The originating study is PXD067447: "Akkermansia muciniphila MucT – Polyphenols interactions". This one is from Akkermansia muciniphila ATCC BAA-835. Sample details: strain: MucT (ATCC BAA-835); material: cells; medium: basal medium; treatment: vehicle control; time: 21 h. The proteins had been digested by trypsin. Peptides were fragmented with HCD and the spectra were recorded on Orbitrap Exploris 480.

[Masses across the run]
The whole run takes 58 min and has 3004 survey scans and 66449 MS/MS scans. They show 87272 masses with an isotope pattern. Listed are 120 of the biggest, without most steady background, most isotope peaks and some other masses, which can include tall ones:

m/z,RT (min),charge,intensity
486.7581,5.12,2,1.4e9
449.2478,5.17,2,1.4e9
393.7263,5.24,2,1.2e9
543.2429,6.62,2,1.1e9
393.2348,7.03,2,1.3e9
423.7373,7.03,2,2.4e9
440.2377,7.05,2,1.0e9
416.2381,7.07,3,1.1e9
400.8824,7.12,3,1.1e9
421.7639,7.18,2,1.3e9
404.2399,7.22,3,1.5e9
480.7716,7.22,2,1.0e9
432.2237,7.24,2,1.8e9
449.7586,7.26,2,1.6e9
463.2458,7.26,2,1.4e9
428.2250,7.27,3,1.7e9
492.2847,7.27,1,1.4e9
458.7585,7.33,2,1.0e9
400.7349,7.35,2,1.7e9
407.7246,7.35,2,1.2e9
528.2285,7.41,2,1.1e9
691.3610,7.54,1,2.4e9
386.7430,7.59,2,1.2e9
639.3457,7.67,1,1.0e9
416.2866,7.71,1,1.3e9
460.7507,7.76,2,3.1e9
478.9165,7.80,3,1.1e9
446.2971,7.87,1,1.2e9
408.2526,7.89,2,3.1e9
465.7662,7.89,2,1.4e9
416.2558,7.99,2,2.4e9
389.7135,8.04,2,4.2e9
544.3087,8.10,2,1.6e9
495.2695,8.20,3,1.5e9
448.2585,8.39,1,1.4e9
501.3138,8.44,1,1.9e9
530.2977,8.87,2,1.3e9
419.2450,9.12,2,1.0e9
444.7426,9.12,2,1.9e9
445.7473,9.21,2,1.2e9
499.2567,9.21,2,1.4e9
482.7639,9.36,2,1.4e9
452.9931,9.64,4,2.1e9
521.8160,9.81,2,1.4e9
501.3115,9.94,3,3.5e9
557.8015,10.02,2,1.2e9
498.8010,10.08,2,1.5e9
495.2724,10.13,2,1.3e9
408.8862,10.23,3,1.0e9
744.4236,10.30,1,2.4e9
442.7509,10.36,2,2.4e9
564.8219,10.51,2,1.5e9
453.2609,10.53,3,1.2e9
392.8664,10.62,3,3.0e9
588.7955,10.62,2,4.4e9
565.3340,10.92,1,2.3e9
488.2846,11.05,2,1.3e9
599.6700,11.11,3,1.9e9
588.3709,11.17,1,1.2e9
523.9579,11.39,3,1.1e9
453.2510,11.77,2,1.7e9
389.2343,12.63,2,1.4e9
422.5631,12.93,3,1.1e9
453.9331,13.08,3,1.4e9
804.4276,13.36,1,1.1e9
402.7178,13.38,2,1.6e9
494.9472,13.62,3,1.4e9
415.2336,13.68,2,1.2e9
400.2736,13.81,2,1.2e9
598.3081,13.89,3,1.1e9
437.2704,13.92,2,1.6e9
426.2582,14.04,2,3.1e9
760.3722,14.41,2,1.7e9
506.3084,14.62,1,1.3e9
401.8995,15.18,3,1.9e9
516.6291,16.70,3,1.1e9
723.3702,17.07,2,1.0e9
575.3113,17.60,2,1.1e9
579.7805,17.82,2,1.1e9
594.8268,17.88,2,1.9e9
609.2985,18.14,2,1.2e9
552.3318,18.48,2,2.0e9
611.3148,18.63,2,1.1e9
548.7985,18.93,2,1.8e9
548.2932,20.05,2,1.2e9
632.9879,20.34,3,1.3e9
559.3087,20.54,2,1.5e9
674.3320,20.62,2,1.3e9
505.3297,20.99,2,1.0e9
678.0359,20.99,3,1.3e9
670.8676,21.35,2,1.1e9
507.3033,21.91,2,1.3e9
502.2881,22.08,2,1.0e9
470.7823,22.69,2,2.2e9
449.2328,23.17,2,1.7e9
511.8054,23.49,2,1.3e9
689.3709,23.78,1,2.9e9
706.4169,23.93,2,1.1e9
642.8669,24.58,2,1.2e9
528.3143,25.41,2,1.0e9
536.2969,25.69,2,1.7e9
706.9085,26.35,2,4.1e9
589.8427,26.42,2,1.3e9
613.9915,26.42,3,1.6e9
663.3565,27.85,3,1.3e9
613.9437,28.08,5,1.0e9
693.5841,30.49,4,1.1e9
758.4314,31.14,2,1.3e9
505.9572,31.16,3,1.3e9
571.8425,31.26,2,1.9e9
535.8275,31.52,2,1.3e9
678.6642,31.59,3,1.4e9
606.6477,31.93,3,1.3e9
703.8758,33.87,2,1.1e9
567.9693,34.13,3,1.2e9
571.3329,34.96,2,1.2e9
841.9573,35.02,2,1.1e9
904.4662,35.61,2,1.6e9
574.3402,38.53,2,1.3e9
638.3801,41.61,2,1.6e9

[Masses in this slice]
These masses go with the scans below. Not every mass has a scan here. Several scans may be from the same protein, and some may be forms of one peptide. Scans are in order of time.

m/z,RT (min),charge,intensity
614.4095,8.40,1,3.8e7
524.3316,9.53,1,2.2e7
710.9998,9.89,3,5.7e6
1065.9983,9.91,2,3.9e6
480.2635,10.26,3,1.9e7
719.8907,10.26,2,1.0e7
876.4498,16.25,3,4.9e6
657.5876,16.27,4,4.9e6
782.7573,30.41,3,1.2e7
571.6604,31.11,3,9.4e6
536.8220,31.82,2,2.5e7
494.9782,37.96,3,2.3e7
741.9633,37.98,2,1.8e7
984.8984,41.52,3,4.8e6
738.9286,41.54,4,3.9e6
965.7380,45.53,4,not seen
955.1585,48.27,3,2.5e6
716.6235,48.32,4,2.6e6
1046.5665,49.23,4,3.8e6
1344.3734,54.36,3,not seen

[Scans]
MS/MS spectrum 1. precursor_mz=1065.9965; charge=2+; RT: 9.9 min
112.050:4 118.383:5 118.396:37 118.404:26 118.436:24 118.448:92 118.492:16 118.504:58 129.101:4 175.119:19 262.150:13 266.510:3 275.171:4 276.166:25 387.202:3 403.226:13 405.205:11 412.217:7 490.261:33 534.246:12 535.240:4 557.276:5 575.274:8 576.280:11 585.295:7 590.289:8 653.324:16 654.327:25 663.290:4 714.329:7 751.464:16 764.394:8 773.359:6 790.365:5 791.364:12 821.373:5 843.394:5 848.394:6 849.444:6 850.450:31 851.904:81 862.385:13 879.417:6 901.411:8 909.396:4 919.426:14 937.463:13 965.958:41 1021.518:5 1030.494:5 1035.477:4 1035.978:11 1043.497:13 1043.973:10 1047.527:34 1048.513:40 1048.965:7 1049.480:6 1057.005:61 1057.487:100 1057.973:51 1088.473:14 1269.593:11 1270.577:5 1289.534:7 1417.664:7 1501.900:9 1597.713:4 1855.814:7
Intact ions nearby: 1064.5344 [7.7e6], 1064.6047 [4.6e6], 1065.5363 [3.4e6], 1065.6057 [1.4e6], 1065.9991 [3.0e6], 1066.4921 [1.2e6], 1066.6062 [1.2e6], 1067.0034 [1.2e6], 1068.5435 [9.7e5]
Putative peptide: AEIDREKSNPEQAEEETR (confidence 99%)
Fragment assignments:
175.119	y1
276.166	y2
387.202	y3-H2O
405.205	y3
534.246	y4
585.295	b5
663.290	y5
714.329	b6
790.365	b14-H2O++
843.394	y14-NH3++
851.904	y14++
862.385	y7
909.396	y15++
919.426	b16-H2O++
965.958	y16++
1030.494	y17++
1043.497	b9
1057.005	precursor-H2O++
1057.487	precursor-NH3++
1088.473	y9
1269.593	b11
1289.534	y11
1417.664	y12
1597.713	b14
1855.814	b16

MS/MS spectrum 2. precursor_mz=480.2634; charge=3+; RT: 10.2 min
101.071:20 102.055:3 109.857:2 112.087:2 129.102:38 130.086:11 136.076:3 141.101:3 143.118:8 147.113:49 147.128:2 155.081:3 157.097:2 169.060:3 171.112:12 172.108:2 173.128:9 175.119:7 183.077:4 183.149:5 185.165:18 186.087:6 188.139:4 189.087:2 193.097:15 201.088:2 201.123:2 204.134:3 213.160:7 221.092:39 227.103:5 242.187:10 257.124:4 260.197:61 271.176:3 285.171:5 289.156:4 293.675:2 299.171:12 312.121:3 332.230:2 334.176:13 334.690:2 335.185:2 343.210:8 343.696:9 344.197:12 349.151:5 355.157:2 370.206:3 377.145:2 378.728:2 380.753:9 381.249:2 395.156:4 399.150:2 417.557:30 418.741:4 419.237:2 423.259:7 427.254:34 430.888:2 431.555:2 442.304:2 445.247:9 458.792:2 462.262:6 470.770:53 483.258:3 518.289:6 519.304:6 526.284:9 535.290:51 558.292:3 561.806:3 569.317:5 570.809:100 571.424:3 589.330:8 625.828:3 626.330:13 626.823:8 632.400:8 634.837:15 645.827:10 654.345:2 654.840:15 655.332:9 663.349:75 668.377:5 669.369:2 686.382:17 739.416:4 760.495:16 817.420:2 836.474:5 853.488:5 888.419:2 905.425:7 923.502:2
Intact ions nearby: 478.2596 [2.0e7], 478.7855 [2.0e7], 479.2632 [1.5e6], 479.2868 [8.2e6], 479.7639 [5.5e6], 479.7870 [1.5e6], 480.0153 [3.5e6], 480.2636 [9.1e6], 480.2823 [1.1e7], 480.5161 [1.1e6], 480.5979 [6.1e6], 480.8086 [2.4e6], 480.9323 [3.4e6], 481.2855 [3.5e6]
Putative peptide: LGQAESPAVSRPAR (confidence 99%)
Fragment assignments:
101.071	Q immonium
102.055	E immonium
112.087	R-NH3 immonium
143.118	a2
171.112	b2
172.108	y3++
175.119	y1
183.077	internal AE-H2O
186.087	internal GQ
201.088	internal AE
257.124	internal GQA
271.176	a3
293.675	y5++
299.171	b3
343.210	y3
370.206	b4
378.728	y7++
418.741	y8-NH3++
427.254	y8++
470.770	y9++
526.284	y10-H2O++
535.290	y10++
561.806	y11-H2O++
569.317	y5-NH3
570.809	y11++
625.828	y12-H2O++
626.330	y12-NH3++
634.837	y12++
654.345	y13-H2O++
654.840	y13-NH3++
663.349	y13++
668.377	y6-NH3
739.416	y7-NH3
836.474	y8-NH3
923.502	y9-NH3
Apparently also in the isolation window: IVASTTTKGEEIPAGEKGK (4+, m/z 479.76): y1 147.113, y2 204.134, b2 213.160, y3 332.230, y5 518.289, y6 589.330, y7 686.382

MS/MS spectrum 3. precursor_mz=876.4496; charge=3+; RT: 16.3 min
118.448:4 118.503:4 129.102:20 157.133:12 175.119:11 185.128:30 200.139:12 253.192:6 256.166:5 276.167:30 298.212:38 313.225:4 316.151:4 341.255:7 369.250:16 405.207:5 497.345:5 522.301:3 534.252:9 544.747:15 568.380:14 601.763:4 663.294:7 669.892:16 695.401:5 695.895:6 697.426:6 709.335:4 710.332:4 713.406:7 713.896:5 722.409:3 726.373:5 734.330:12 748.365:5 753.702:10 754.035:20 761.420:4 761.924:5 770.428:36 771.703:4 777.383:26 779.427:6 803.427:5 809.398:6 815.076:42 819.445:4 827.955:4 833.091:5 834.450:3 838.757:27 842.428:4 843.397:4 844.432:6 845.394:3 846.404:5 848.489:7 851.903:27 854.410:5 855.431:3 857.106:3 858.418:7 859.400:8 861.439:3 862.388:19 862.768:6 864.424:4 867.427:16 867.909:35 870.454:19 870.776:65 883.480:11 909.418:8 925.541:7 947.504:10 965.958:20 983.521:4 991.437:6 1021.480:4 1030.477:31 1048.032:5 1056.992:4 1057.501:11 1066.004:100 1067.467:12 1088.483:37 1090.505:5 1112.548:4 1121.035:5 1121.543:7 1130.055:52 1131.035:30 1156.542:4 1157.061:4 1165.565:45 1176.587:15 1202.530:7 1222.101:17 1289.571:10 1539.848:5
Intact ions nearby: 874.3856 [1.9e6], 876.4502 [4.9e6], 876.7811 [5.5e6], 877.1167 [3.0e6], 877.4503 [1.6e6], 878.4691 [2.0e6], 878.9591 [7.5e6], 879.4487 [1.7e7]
Relative to scan 1, this peptide measures about 496.35 Da heavier. Recurring here: scan 1's y3, y4, y5, y7, y9, y14++, y16++ and y17++. Shifted by that mass: that scan's b9 to 1539.848 (b14 here).
Putative peptide: LALAKAEIDREKSNPEQAEEETR (confidence 99%)
Fragment assignments:
157.133	a2
175.119	y1
185.128	b2
200.139	internal AK
256.166	internal ALA
276.167	y2
298.212	b3
313.225	internal LAK
341.255	a4
369.250	b4
405.207	y3
497.345	b5
534.252	y4
544.747	y9++
568.380	b6
601.763	y10++
663.294	y5
669.892	b12++
697.426	b7
709.335	y12++
713.406	b13++
734.330	y6
761.420	b14-H2O++
761.924	b14-NH3++
770.428	b14++
777.383	y20+++
815.076	y21+++
838.757	y22+++
843.397	y14-NH3++
851.903	y14++
862.388	y7
870.776	precursor-NH3+++
883.480	b16++
909.418	y15++
925.541	b9
947.504	b17++
965.958	y16++
991.437	y8
1021.480	y17-H2O++
1030.477	y17++
1056.992	y18-H2O++
1066.004	y18++
1088.483	y9
1121.035	y19-H2O++
1121.543	y19-NH3++
1130.055	y19++
1157.061	y20-NH3++
1165.565	y20++
1176.587	b21++
1202.530	y10
1222.101	y21++
1289.571	y11
1539.848	b14

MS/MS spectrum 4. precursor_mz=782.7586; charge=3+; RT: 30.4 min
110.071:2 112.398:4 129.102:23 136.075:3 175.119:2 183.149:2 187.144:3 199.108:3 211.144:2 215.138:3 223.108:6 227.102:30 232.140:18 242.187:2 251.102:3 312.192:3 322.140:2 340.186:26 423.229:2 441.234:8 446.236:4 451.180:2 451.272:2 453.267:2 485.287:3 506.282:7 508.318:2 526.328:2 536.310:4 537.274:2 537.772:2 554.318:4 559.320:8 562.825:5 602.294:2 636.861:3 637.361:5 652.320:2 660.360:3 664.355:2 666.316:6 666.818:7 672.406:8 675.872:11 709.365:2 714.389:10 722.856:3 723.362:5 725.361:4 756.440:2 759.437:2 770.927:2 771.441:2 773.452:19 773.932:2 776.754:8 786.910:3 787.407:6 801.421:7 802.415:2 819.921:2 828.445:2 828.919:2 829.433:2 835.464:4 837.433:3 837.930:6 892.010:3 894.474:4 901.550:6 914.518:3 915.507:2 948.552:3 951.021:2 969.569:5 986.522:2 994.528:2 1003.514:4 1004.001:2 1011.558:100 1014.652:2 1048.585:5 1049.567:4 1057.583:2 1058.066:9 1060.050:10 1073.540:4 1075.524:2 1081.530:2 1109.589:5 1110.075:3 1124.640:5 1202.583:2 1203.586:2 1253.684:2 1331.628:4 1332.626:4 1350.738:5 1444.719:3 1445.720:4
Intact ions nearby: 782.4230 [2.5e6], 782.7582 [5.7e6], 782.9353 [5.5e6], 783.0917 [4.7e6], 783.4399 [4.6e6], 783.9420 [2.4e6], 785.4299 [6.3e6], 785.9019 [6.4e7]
Putative peptide: SYAELIEGKLAGKQGNLDQAIK (confidence 90%)
Fragment assignments:
129.102	y1-H2O
136.075	Y immonium
223.108	a2
242.187	y2-H2O
251.102	b2
322.140	b3
451.180	b4
776.754	precursor-H2O+++
835.464	y16++
892.010	y17++
948.552	y18++
986.522	y9
1048.585	y20++

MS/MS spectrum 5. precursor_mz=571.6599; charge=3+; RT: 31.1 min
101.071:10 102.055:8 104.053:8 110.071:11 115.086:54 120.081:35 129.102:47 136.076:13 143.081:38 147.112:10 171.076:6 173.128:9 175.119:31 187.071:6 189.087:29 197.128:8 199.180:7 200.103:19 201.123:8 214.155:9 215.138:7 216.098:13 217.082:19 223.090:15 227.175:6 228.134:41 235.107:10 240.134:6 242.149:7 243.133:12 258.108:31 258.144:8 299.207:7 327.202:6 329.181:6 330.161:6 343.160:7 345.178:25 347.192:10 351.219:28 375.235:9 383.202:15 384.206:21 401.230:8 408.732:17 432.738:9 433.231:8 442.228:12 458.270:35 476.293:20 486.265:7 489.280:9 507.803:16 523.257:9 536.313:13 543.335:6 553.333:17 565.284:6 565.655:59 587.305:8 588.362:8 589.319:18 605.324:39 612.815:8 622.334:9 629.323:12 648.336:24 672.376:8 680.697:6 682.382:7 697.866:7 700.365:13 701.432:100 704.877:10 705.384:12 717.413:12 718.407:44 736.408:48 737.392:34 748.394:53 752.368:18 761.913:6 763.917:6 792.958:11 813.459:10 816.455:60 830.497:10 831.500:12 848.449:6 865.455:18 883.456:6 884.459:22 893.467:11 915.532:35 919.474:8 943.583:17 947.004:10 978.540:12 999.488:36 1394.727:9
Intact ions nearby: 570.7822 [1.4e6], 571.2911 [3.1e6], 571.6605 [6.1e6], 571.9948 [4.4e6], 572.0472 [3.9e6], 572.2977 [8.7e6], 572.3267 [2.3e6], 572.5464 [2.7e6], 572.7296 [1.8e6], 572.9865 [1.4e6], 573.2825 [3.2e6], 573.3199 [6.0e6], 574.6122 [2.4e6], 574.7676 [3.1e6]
Putative peptide: QLQDRQLLLETLSR (confidence 99%)
Fragment assignments:
101.071	a1
102.055	E immonium
175.119	y1
214.155	a2
242.149	b2
375.235	y3
432.738	b7-H2O++
433.231	b7-NH3++
458.270	y4-H2O
489.280	b8-H2O++
565.655	precursor-H2O+++
587.305	y5-H2O
605.324	y5
672.376	y11++
717.413	b12-H2O++
718.407	y6
736.408	y12++
752.368	b6-NH3
792.958	y13++
831.500	y7
865.455	b7-NH3
978.540	b8-NH3

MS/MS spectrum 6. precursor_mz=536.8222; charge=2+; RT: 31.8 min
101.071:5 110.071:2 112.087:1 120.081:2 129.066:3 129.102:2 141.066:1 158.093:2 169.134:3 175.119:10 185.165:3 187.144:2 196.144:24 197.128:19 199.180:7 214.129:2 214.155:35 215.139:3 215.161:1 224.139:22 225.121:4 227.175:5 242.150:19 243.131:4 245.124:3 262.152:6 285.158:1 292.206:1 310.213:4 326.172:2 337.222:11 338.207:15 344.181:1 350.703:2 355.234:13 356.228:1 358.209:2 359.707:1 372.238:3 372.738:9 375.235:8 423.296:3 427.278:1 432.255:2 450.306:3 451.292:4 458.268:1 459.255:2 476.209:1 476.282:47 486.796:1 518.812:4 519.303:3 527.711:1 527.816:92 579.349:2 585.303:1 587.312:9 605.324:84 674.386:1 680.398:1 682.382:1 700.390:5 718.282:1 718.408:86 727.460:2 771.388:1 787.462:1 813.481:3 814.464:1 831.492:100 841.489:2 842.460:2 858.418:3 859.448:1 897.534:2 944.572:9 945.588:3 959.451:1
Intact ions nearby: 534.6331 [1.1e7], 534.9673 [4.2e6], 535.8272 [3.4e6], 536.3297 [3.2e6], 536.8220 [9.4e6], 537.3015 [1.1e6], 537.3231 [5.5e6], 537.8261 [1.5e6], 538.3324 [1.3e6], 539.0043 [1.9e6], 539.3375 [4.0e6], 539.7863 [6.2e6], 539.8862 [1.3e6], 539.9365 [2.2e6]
Against scan 5, the neutral mass is about 640.33 Da lighter. Recurring here: that scan's b2, y1, y3, y5, y6 and y7.
Putative peptide: QLLLETLSR (confidence 99%)
Fragment assignments:
101.071	a1
112.087	R-NH3 immonium
158.093	y1-NH3
175.119	y1
187.144	internal TL-CO
197.128	internal TL-H2O
199.180	internal LL-CO
214.155	a2
215.139	internal TL
224.139	b2-H2O
225.121	b2-NH3
227.175	internal LL
242.150	b2
245.124	y2-NH3
262.152	y2
326.172	internal LET-H2O
337.222	b3-H2O
338.207	b3-NH3
344.181	internal LET
350.703	y6-H2O++
355.234	b3
358.209	y3-NH3
359.707	y6++
375.235	y3
450.306	b4-H2O
451.292	b4-NH3
458.268	y4-H2O
459.255	y4-NH3
476.282	y4
527.816	precursor-H2O++
579.349	b5-H2O
587.312	y5-H2O
605.324	y5
680.398	b6-H2O
718.408	y6
813.481	y7-H2O
814.464	y7-NH3
831.492	y7
944.572	y8

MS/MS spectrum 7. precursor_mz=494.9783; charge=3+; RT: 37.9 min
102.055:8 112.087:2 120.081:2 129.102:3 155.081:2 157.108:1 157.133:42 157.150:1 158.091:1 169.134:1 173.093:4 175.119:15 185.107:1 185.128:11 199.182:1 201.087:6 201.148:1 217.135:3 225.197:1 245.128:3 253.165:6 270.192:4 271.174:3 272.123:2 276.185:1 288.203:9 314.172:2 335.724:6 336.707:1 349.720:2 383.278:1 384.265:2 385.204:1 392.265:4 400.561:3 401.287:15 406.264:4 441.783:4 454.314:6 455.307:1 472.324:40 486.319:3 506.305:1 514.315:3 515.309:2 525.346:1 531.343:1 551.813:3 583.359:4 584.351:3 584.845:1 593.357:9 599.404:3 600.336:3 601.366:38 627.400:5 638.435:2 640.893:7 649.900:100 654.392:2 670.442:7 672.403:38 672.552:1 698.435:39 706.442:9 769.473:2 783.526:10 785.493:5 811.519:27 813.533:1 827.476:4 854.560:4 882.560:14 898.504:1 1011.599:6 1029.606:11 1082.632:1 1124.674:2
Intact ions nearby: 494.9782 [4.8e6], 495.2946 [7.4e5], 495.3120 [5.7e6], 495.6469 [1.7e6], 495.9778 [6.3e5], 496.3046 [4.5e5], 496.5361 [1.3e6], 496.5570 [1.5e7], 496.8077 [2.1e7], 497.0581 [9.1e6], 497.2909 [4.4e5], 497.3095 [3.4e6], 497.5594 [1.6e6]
Putative peptide: AIIRPFLAEALIR (confidence 99%)
Fragment assignments:
102.055	E immonium
112.087	R-NH3 immonium
120.081	F immonium
157.108	y1-H2O
157.133	a2
158.091	y1-NH3
173.093	internal AE-CO
175.119	y1
185.128	b2
201.087	internal AE
201.148	y3++
217.135	internal PF-CO
245.128	internal PF
270.192	y2-H2O
271.174	y2-NH3
272.123	internal AEA
276.185	b5++
288.203	y2
314.172	internal LAE
336.707	y6++
349.720	b6++
383.278	y3-H2O
401.287	y3
406.264	b7++
441.783	b8++
454.314	b4
472.324	y4
506.305	b9++
514.315	internal IRPF
515.309	y9++
583.359	y5-H2O
584.845	y10-NH3++
593.357	y10++
601.366	y5
640.893	y11-H2O++
649.900	y11++
654.392	y6-H2O
670.442	a6
672.403	y6
698.435	b6
706.442	y12++
783.526	a7
785.493	y7
811.519	b7
854.560	a8
882.560	b8
1011.599	b9
1029.606	y9
1082.632	b10

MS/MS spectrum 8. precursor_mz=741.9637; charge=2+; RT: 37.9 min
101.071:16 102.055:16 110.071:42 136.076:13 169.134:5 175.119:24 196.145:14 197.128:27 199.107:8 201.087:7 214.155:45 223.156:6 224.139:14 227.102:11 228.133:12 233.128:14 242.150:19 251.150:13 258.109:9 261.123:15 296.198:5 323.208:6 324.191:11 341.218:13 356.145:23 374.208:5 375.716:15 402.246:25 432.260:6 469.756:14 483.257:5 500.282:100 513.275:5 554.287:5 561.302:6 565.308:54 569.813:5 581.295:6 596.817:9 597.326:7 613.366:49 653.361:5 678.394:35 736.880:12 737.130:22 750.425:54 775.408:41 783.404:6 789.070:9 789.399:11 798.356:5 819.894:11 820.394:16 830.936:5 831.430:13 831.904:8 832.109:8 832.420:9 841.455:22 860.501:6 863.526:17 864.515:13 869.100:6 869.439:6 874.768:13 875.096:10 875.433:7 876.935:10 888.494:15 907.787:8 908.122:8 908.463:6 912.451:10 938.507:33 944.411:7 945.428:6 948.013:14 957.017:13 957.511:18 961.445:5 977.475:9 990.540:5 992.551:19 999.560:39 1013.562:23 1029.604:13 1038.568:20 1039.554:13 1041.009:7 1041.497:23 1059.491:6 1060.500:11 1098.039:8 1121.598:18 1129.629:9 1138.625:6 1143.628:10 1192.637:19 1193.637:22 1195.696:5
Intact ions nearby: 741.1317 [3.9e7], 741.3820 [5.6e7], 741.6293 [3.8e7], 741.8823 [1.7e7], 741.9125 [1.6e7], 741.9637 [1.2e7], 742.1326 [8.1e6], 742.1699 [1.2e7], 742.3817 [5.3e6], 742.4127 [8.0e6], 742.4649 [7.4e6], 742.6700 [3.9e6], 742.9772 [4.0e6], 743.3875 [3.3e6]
Putative peptide: AIIRPFLAEALIR (confidence 60%)
Fragment assignments:
102.055	E immonium
175.119	y1
1029.604	y9
Apparently also in the isolation window: QLVQEYGREPTPEEIAEEIHLPVER (4+, m/z 741.13): b2 242.150, b3 341.218, y4 500.282, y5 613.366, y6 750.425, y8 992.551, y9 1121.598, y10 1192.637

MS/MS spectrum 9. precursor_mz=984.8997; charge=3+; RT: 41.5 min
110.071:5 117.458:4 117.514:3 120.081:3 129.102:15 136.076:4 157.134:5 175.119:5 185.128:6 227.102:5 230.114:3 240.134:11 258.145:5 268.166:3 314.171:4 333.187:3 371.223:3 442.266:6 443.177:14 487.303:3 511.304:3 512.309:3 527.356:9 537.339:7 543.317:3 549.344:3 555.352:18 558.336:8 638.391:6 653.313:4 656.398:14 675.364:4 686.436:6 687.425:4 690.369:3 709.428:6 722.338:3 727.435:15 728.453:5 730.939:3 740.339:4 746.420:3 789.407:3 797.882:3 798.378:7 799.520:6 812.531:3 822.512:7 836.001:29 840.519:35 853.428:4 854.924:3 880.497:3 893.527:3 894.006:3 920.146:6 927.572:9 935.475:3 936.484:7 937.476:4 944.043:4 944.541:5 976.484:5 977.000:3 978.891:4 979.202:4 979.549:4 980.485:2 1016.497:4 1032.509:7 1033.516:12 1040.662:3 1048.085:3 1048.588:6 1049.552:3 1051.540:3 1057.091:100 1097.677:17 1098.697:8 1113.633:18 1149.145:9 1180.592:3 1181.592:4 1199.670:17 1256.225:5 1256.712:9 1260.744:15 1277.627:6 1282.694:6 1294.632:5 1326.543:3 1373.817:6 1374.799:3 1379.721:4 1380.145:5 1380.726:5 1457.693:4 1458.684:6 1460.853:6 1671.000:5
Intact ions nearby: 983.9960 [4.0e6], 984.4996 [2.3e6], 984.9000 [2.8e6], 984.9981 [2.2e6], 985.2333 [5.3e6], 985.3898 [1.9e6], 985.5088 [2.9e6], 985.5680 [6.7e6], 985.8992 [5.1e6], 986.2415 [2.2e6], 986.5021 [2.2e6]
Putative peptide: ALEKLTAIPETDPLSLYGLQLKAQLAR (confidence 99%)
Fragment assignments:
136.076	Y immonium
157.134	a2
175.119	y1
185.128	b2
227.102	internal PE
240.134	internal EK-H2O
258.145	internal EK
314.171	b3
442.266	b4
443.177	internal PETD
487.303	y4
512.309	y9-NH3++
527.356	a5
537.339	b5-H2O
549.344	y10++
555.352	b5
558.336	y5
638.391	b6-H2O
653.313	internal PETDPL
656.398	b6
686.436	y6
687.425	y12++
690.369	b13++
709.428	b7-H2O
727.435	b7
730.939	y13++
799.520	y7
822.512	b8-H2O
836.001	y15++
840.519	b8
893.527	y16++
927.572	y8
944.043	y17++
944.541	y17++ isotope
978.891	precursor-H2O+++
1040.662	y9
1048.085	y19-H2O++
1048.588	b10-H2O
1057.091	y19++
1097.677	y10
1113.633	y20++
1149.145	y21++
1199.670	y22++
1256.225	y23++
1260.744	y11
1282.694	b12
1373.817	y12
1379.721	b13
1380.726	b13 isotope
1460.853	y13
1671.000	y15
Apparently also in the isolation window: FILHYNFPPFSVGDTGR (2+, m/z 984.00): y3 333.187, b4 511.304, b7 935.475, y10 1032.509

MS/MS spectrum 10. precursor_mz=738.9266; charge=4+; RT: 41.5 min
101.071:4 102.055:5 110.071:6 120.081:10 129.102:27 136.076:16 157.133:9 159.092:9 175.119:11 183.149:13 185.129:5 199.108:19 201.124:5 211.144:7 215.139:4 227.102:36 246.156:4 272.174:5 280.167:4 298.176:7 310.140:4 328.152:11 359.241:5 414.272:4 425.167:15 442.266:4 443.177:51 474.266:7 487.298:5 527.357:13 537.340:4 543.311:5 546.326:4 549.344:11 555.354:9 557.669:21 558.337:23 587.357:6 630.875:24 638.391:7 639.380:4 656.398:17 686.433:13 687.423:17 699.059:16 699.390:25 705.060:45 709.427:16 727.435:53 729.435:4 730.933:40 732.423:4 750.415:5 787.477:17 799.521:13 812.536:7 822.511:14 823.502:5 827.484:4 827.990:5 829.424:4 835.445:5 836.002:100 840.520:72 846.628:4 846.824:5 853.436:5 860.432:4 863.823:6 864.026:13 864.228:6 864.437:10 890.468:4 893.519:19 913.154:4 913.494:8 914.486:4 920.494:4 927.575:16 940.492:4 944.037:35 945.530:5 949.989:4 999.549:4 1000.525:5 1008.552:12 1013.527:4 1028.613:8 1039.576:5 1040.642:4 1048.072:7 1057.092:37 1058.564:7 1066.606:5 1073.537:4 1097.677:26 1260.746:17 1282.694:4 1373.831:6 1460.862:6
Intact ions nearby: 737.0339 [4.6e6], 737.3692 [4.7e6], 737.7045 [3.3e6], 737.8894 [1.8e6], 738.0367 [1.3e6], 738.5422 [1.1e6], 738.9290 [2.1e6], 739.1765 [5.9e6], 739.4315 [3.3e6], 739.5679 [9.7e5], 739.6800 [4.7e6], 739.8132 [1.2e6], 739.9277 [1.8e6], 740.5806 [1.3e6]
Same neutral mass as scan 9, at another charge and at about the same time. Recurring here: that scan's y12, y12++, y13, y13++, y15++, y16++, y17++ and y19++.
Putative peptide: ALEKLTAIPETDPLSLYGLQLKAQLAR (confidence 99%)
Fragment assignments:
101.071	Q immonium
102.055	E immonium
136.076	Y immonium
157.133	a2
175.119	y1
183.149	internal IP-CO
185.129	b2
199.108	internal PE-CO
201.124	internal LS
211.144	internal IP
215.139	internal LT
227.102	internal PE
246.156	y2
280.167	internal PLS-H2O
298.176	internal PLS
310.140	internal PET-H2O
328.152	internal PET
359.241	y3
414.272	a4
442.266	b4
443.177	internal PETD
487.298	y4
527.357	a5
537.340	b5-H2O
549.344	y10++
555.354	b5
557.669	y15+++
558.337	y5
630.875	y11++
638.391	b6-H2O
639.380	b6-NH3
656.398	b6
686.433	y6
687.423	y12++
705.060	y19+++
709.427	b7-H2O
727.435	b7
730.933	y13++
787.477	y14++
799.521	y7
822.511	b8-H2O
823.502	b8-NH3
827.484	y15-NH3++
827.990	y15-NH3++ isotope
836.002	y15++
840.520	b8
893.519	y16++
927.575	y8
944.037	y17++
999.549	y18-H2O++
1008.552	y18++
1048.072	y19-H2O++
1057.092	y19++
1066.606	b10
1097.677	y10
1260.746	y11
1282.694	b12
1373.831	y12
1460.862	y13

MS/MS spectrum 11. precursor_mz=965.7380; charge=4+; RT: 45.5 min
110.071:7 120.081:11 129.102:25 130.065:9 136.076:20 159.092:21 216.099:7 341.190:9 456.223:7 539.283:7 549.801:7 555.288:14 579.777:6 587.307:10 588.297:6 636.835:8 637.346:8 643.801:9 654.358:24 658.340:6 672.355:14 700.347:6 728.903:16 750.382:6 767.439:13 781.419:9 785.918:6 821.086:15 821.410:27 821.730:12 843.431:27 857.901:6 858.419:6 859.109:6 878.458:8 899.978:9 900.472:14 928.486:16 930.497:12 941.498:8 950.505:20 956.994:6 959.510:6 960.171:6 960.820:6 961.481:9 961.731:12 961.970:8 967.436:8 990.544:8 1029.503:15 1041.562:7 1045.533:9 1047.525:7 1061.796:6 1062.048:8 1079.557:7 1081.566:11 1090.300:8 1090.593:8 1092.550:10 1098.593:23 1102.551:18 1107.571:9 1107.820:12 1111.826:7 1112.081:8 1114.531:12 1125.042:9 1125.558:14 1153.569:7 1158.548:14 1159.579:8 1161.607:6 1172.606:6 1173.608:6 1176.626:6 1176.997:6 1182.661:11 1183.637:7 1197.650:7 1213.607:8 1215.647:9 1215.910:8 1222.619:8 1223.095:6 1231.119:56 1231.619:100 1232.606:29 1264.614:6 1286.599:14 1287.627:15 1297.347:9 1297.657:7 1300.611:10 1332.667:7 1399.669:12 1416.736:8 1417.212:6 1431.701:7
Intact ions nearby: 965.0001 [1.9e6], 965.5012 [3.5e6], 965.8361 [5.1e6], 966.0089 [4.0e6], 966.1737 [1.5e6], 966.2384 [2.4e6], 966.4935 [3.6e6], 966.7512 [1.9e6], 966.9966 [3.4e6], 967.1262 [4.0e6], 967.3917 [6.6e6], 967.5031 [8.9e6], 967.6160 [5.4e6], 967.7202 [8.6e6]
Putative peptide: KTEEGLNAWEQLPDSPMKSYWTAVGLFNKGSFTK (confidence 90%)
Fragment assignments:
120.081	F immonium
129.102	y1-H2O
136.076	Y immonium
159.092	W immonium
539.283	y5
549.801	y10++
579.777	b10++
643.801	b11++
658.340	b6
700.347	b12++
750.382	y20+++
781.419	y7
821.086	y22+++
843.431	b8
928.486	y8
961.481	precursor-NH3++++
961.731	precursor-NH3++++ isotope
1029.503	b9
1041.562	y9
1081.566	y19++
1098.593	y10
1158.548	b10
1197.650	y11
1222.619	y22-NH3++
1231.119	y22++
1231.619	y22++ isotope
1286.599	b11
1287.627	b22-H2O++
1399.669	b12

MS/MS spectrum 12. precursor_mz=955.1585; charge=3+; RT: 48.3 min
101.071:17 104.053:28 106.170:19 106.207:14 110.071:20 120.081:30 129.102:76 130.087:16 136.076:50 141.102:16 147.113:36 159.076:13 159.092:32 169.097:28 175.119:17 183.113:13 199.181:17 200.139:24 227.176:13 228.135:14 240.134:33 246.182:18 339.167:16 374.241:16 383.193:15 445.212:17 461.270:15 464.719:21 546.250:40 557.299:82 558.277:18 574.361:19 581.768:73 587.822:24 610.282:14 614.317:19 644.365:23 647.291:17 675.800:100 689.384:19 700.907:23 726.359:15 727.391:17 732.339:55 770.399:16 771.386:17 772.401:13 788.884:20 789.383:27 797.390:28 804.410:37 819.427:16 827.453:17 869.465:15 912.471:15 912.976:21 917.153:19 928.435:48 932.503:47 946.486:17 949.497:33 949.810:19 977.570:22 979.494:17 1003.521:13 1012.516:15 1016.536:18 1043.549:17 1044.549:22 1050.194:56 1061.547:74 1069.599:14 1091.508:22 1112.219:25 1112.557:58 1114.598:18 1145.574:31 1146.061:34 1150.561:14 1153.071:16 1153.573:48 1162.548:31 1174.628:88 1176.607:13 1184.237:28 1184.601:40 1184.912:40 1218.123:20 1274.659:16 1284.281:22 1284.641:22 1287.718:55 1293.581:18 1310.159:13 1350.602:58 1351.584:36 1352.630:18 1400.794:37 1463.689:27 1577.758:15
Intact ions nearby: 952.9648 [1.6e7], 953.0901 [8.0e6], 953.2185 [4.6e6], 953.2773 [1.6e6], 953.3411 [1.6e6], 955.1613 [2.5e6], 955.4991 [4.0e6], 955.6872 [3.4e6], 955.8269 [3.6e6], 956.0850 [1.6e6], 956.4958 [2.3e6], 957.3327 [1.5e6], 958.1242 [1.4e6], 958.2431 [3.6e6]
Putative peptide: DASRQPAAMYAMGILLLEKDDLSGAVK (confidence 99%)
Fragment assignments:
101.071	Q immonium
104.053	M immonium
129.102	y1-H2O
130.087	y1-NH3
136.076	Y immonium
141.102	internal PA-CO
147.113	y1
159.076	a2
169.097	internal PA
199.181	internal IL-CO
227.176	internal IL
228.135	internal GAV
240.134	internal PAA
246.182	y2
374.241	y4
461.270	y5
464.719	b9++
546.250	b10++
574.361	y6
581.768	b11++
587.822	y11++
644.365	y12++
647.291	b12++
675.800	b13++
689.384	y7
700.907	y13++
726.359	b7
732.339	b14++
788.884	b15++
789.383	b15++ isotope
797.390	b8
804.410	y8
928.435	b9
932.503	y9
949.497	precursor-NH3+++
1043.549	y10-H2O
1044.549	y10-H2O isotope
1061.547	y10
1091.508	b10
1145.574	b21++
1162.548	b11
1174.628	y11
1287.718	y12
1293.581	b12
1350.602	b13
1400.794	y13
1463.689	b14

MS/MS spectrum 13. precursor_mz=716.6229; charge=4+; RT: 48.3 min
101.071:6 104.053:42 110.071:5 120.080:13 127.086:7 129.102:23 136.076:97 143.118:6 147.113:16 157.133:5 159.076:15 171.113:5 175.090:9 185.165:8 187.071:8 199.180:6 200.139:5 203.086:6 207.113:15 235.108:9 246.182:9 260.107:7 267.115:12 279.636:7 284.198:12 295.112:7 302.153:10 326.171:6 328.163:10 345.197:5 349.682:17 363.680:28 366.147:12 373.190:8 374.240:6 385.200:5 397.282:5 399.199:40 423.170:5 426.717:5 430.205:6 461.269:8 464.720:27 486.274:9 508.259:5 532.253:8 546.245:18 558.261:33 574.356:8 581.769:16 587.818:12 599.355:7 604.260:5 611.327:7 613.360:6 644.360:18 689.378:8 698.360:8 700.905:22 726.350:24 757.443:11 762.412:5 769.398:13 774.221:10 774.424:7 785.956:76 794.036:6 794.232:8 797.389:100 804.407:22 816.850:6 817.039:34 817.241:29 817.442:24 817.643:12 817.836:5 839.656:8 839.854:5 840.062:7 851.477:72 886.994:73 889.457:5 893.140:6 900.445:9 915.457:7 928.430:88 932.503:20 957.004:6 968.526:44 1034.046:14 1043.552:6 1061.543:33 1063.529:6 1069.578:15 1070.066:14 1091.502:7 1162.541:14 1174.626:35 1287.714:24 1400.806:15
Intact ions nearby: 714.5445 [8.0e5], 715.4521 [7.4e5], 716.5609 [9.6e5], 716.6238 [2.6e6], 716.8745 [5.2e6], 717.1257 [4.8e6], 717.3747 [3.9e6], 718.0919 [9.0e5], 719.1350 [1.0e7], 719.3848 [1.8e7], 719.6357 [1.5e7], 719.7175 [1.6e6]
Same neutral mass as scan 12, at another charge and at about the same time. The peaks in common include that scan's y9, y10, y11, y11++, y12, y12++, y13 and y13++.
Putative peptide: DASRQPAAMYAMGILLLEKDDLSGAVK (confidence 99%)
Fragment assignments:
101.071	Q immonium
104.053	M immonium
129.102	y1-H2O
136.076	Y immonium
143.118	internal GI-CO
147.113	y1
159.076	a2
171.113	internal GI
175.090	internal AM-CO
187.071	b2
203.086	internal AM
207.113	internal YA-CO
235.108	internal YA
246.182	y2
260.107	internal AMG
267.115	internal MY-CO
279.636	b5++
284.198	internal GIL
295.112	internal MY
302.153	internal MGI
328.163	b6++
345.197	y7++
363.680	b7++
366.147	internal AMY
373.190	internal AMGI
374.240	y4
397.282	internal GILL
399.199	b8++
423.170	internal YAMG
430.205	b4
461.269	y5
464.720	b9++
546.245	b10++
558.261	b5
574.356	y6
581.769	b11++
587.818	y11++
644.360	y12++
689.378	y7
698.360	a7
700.905	y13++
726.350	b7
757.443	y14++
769.398	y22+++
785.956	y15++
797.389	b8
804.407	y8
851.477	y16++
886.994	y17++
893.140	y25+++
928.430	b9
932.503	y9
968.526	y18++
1034.046	y19++
1043.552	y10-H2O
1061.543	y10
1069.578	y20++
1091.502	b10
1162.541	b11
1174.626	y11
1287.714	y12
1400.806	y13

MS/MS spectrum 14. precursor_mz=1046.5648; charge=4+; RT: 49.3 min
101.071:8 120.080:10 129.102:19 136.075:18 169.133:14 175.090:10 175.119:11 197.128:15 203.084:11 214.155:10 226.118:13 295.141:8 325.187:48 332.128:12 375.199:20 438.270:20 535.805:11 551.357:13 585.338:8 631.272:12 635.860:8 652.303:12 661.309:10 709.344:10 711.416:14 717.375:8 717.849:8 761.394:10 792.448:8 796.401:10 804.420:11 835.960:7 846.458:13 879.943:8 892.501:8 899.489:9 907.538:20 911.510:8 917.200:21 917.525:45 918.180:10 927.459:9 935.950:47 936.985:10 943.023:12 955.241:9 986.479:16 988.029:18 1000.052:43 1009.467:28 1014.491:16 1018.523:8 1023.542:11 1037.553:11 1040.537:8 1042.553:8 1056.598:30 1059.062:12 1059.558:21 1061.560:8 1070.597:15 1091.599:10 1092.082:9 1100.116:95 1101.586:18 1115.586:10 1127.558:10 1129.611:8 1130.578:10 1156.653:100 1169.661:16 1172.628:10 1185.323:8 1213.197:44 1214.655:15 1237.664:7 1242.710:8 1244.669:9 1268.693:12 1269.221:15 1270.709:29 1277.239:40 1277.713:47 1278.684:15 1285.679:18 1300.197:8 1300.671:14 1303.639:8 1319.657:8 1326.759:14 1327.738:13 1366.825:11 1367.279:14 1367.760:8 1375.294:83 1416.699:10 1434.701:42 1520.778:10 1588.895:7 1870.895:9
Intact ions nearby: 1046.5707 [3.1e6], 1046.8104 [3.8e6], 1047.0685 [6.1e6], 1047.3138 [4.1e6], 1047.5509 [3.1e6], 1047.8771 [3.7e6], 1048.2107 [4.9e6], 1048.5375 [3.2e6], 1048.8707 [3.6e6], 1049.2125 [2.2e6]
Putative peptide: MAEEGLSKYPQSLPVQILSLNTITVLLDKNRLQDAER (confidence 99%)
Fragment assignments:
101.071	Q immonium
136.075	Y immonium
169.133	internal PV-CO
175.090	a2
175.119	y1
197.128	internal PV
203.084	b2
226.118	internal PQ
325.187	internal PVQ
332.128	b3
375.199	y3
438.270	internal LPVQ
551.357	internal PVQIL
631.272	b6
652.303	b12-H2O++
661.309	b12++
709.344	b13-NH3++
717.849	b13++
835.960	y14++
879.943	b16++
892.501	y15++
917.200	y24+++
943.023	y16++
1000.052	y17++
1009.467	b9
1056.598	y18++
1091.599	y19-NH3++
1100.116	y19++
1129.611	y9
1156.653	y20++
1213.197	y21++
1268.693	y22-NH3++
1277.239	y22++
1326.759	y23++
1327.738	y35+++
1375.294	y24++
1416.699	b13-H2O
1434.701	b13

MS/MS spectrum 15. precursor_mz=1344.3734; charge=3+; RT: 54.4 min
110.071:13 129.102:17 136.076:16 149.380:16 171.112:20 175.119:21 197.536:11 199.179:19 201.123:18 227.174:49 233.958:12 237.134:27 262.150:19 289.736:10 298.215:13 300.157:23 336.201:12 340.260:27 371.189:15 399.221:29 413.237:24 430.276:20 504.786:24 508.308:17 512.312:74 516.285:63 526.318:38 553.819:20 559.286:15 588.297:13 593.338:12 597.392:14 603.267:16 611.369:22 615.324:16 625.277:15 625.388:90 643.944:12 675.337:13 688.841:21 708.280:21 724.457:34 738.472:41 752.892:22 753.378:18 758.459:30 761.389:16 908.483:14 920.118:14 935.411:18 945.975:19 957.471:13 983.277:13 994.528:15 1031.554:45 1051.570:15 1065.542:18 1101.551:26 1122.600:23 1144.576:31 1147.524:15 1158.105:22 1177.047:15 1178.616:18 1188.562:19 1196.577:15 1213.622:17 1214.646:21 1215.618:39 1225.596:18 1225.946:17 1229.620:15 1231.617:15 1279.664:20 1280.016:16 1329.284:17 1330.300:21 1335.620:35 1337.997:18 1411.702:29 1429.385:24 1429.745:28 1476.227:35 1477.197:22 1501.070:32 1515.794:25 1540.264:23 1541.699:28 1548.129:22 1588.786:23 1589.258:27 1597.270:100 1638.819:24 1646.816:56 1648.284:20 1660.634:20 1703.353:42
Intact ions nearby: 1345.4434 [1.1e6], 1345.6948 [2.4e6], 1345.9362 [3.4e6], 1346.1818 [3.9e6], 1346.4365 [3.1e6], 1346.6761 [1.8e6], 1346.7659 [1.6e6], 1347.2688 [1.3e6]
Putative peptide: LLLADVLVNQECYQNAAAILEQLKTEDGTDSNRLIR isolated at M+1 (confidence 90%)
Fragment assignments:
136.076	Y immonium
175.119	y1
199.179	a2
227.174	b2
298.215	internal LLA
300.157	internal LAD
340.260	b3
371.189	internal LEQ
399.221	internal LADV
413.237	internal LLAD
508.308	b5-H2O
516.285	y9++
526.318	b5
597.392	a6
625.388	b6
688.841	y12++
738.472	b7
752.892	y13++
758.459	y6
994.528	y17++
1031.554	y9
1214.646	y22++
1411.702	y25++
1476.227	y26++
1540.264	y27++
1588.786	y28-NH3++
1597.270	y28++
1646.816	y29++
1703.353	y30++

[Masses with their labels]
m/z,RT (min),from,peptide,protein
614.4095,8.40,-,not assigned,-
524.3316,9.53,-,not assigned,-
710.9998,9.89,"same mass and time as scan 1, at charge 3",AEIDREKSNPEQAEEETR,TPR repeat-containing protein (B2UNJ2)
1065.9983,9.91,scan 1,AEIDREKSNPEQAEEETR,TPR repeat-containing protein (B2UNJ2)
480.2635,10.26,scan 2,LGQAESPAVSRPAR,TPR repeat-containing protein (B2UNJ2)
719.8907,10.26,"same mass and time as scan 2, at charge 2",LGQAESPAVSRPAR,TPR repeat-containing protein (B2UNJ2)
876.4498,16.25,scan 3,LALAKAEIDREKSNPEQAEEETR,TPR repeat-containing protein (B2UNJ2)
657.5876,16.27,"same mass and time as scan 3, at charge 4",LALAKAEIDREKSNPEQAEEETR,TPR repeat-containing protein (B2UNJ2)
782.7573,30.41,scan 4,SYAELIEGKLAGKQGNLDQAIK,TPR repeat-containing protein (B2UNJ2)
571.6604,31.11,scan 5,QLQDRQLLLETLSR,TPR repeat-containing protein (B2UNJ2)
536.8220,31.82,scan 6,QLLLETLSR,TPR repeat-containing protein (B2UNJ2)
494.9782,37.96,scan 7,AIIRPFLAEALIR,TPR repeat-containing protein (B2UNJ2)
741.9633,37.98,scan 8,AIIRPFLAEALIR (uncertain),"TPR repeat-containing protein (B2UNJ2), if the peptide is right"
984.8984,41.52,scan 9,ALEKLTAIPETDPLSLYGLQLKAQLAR,TPR repeat-containing protein (B2UNJ2)
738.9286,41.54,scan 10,ALEKLTAIPETDPLSLYGLQLKAQLAR,TPR repeat-containing protein (B2UNJ2)
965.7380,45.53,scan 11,KTEEGLNAWEQLPDSPMKSYWTAVGLFNKGSFTK,TPR repeat-containing protein (B2UNJ2)
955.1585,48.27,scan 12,DASRQPAAMYAMGILLLEKDDLSGAVK,TPR repeat-containing protein (B2UNJ2)
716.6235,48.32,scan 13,DASRQPAAMYAMGILLLEKDDLSGAVK,TPR repeat-containing protein (B2UNJ2)
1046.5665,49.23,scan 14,MAEEGLSKYPQSLPVQILSLNTITVLLDKNRLQDAER,TPR repeat-containing protein (B2UNJ2)
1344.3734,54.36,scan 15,LLLADVLVNQECYQNAAAILEQLKTEDGTDSNRLIR isolated at M+1,TPR repeat-containing protein (B2UNJ2)

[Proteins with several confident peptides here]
- Scans 1, 2, 3, 4, 5, 6, 7, 9, 10, 11, 12, 13, 14 and 15: 12 peptides of TPR repeat-containing protein (Amuc_0466, B2UNJ2). These scans cover residues 88-100, 103-249, 270-292 and 355-418 of its 884 residues. Scan 8 may belong here too.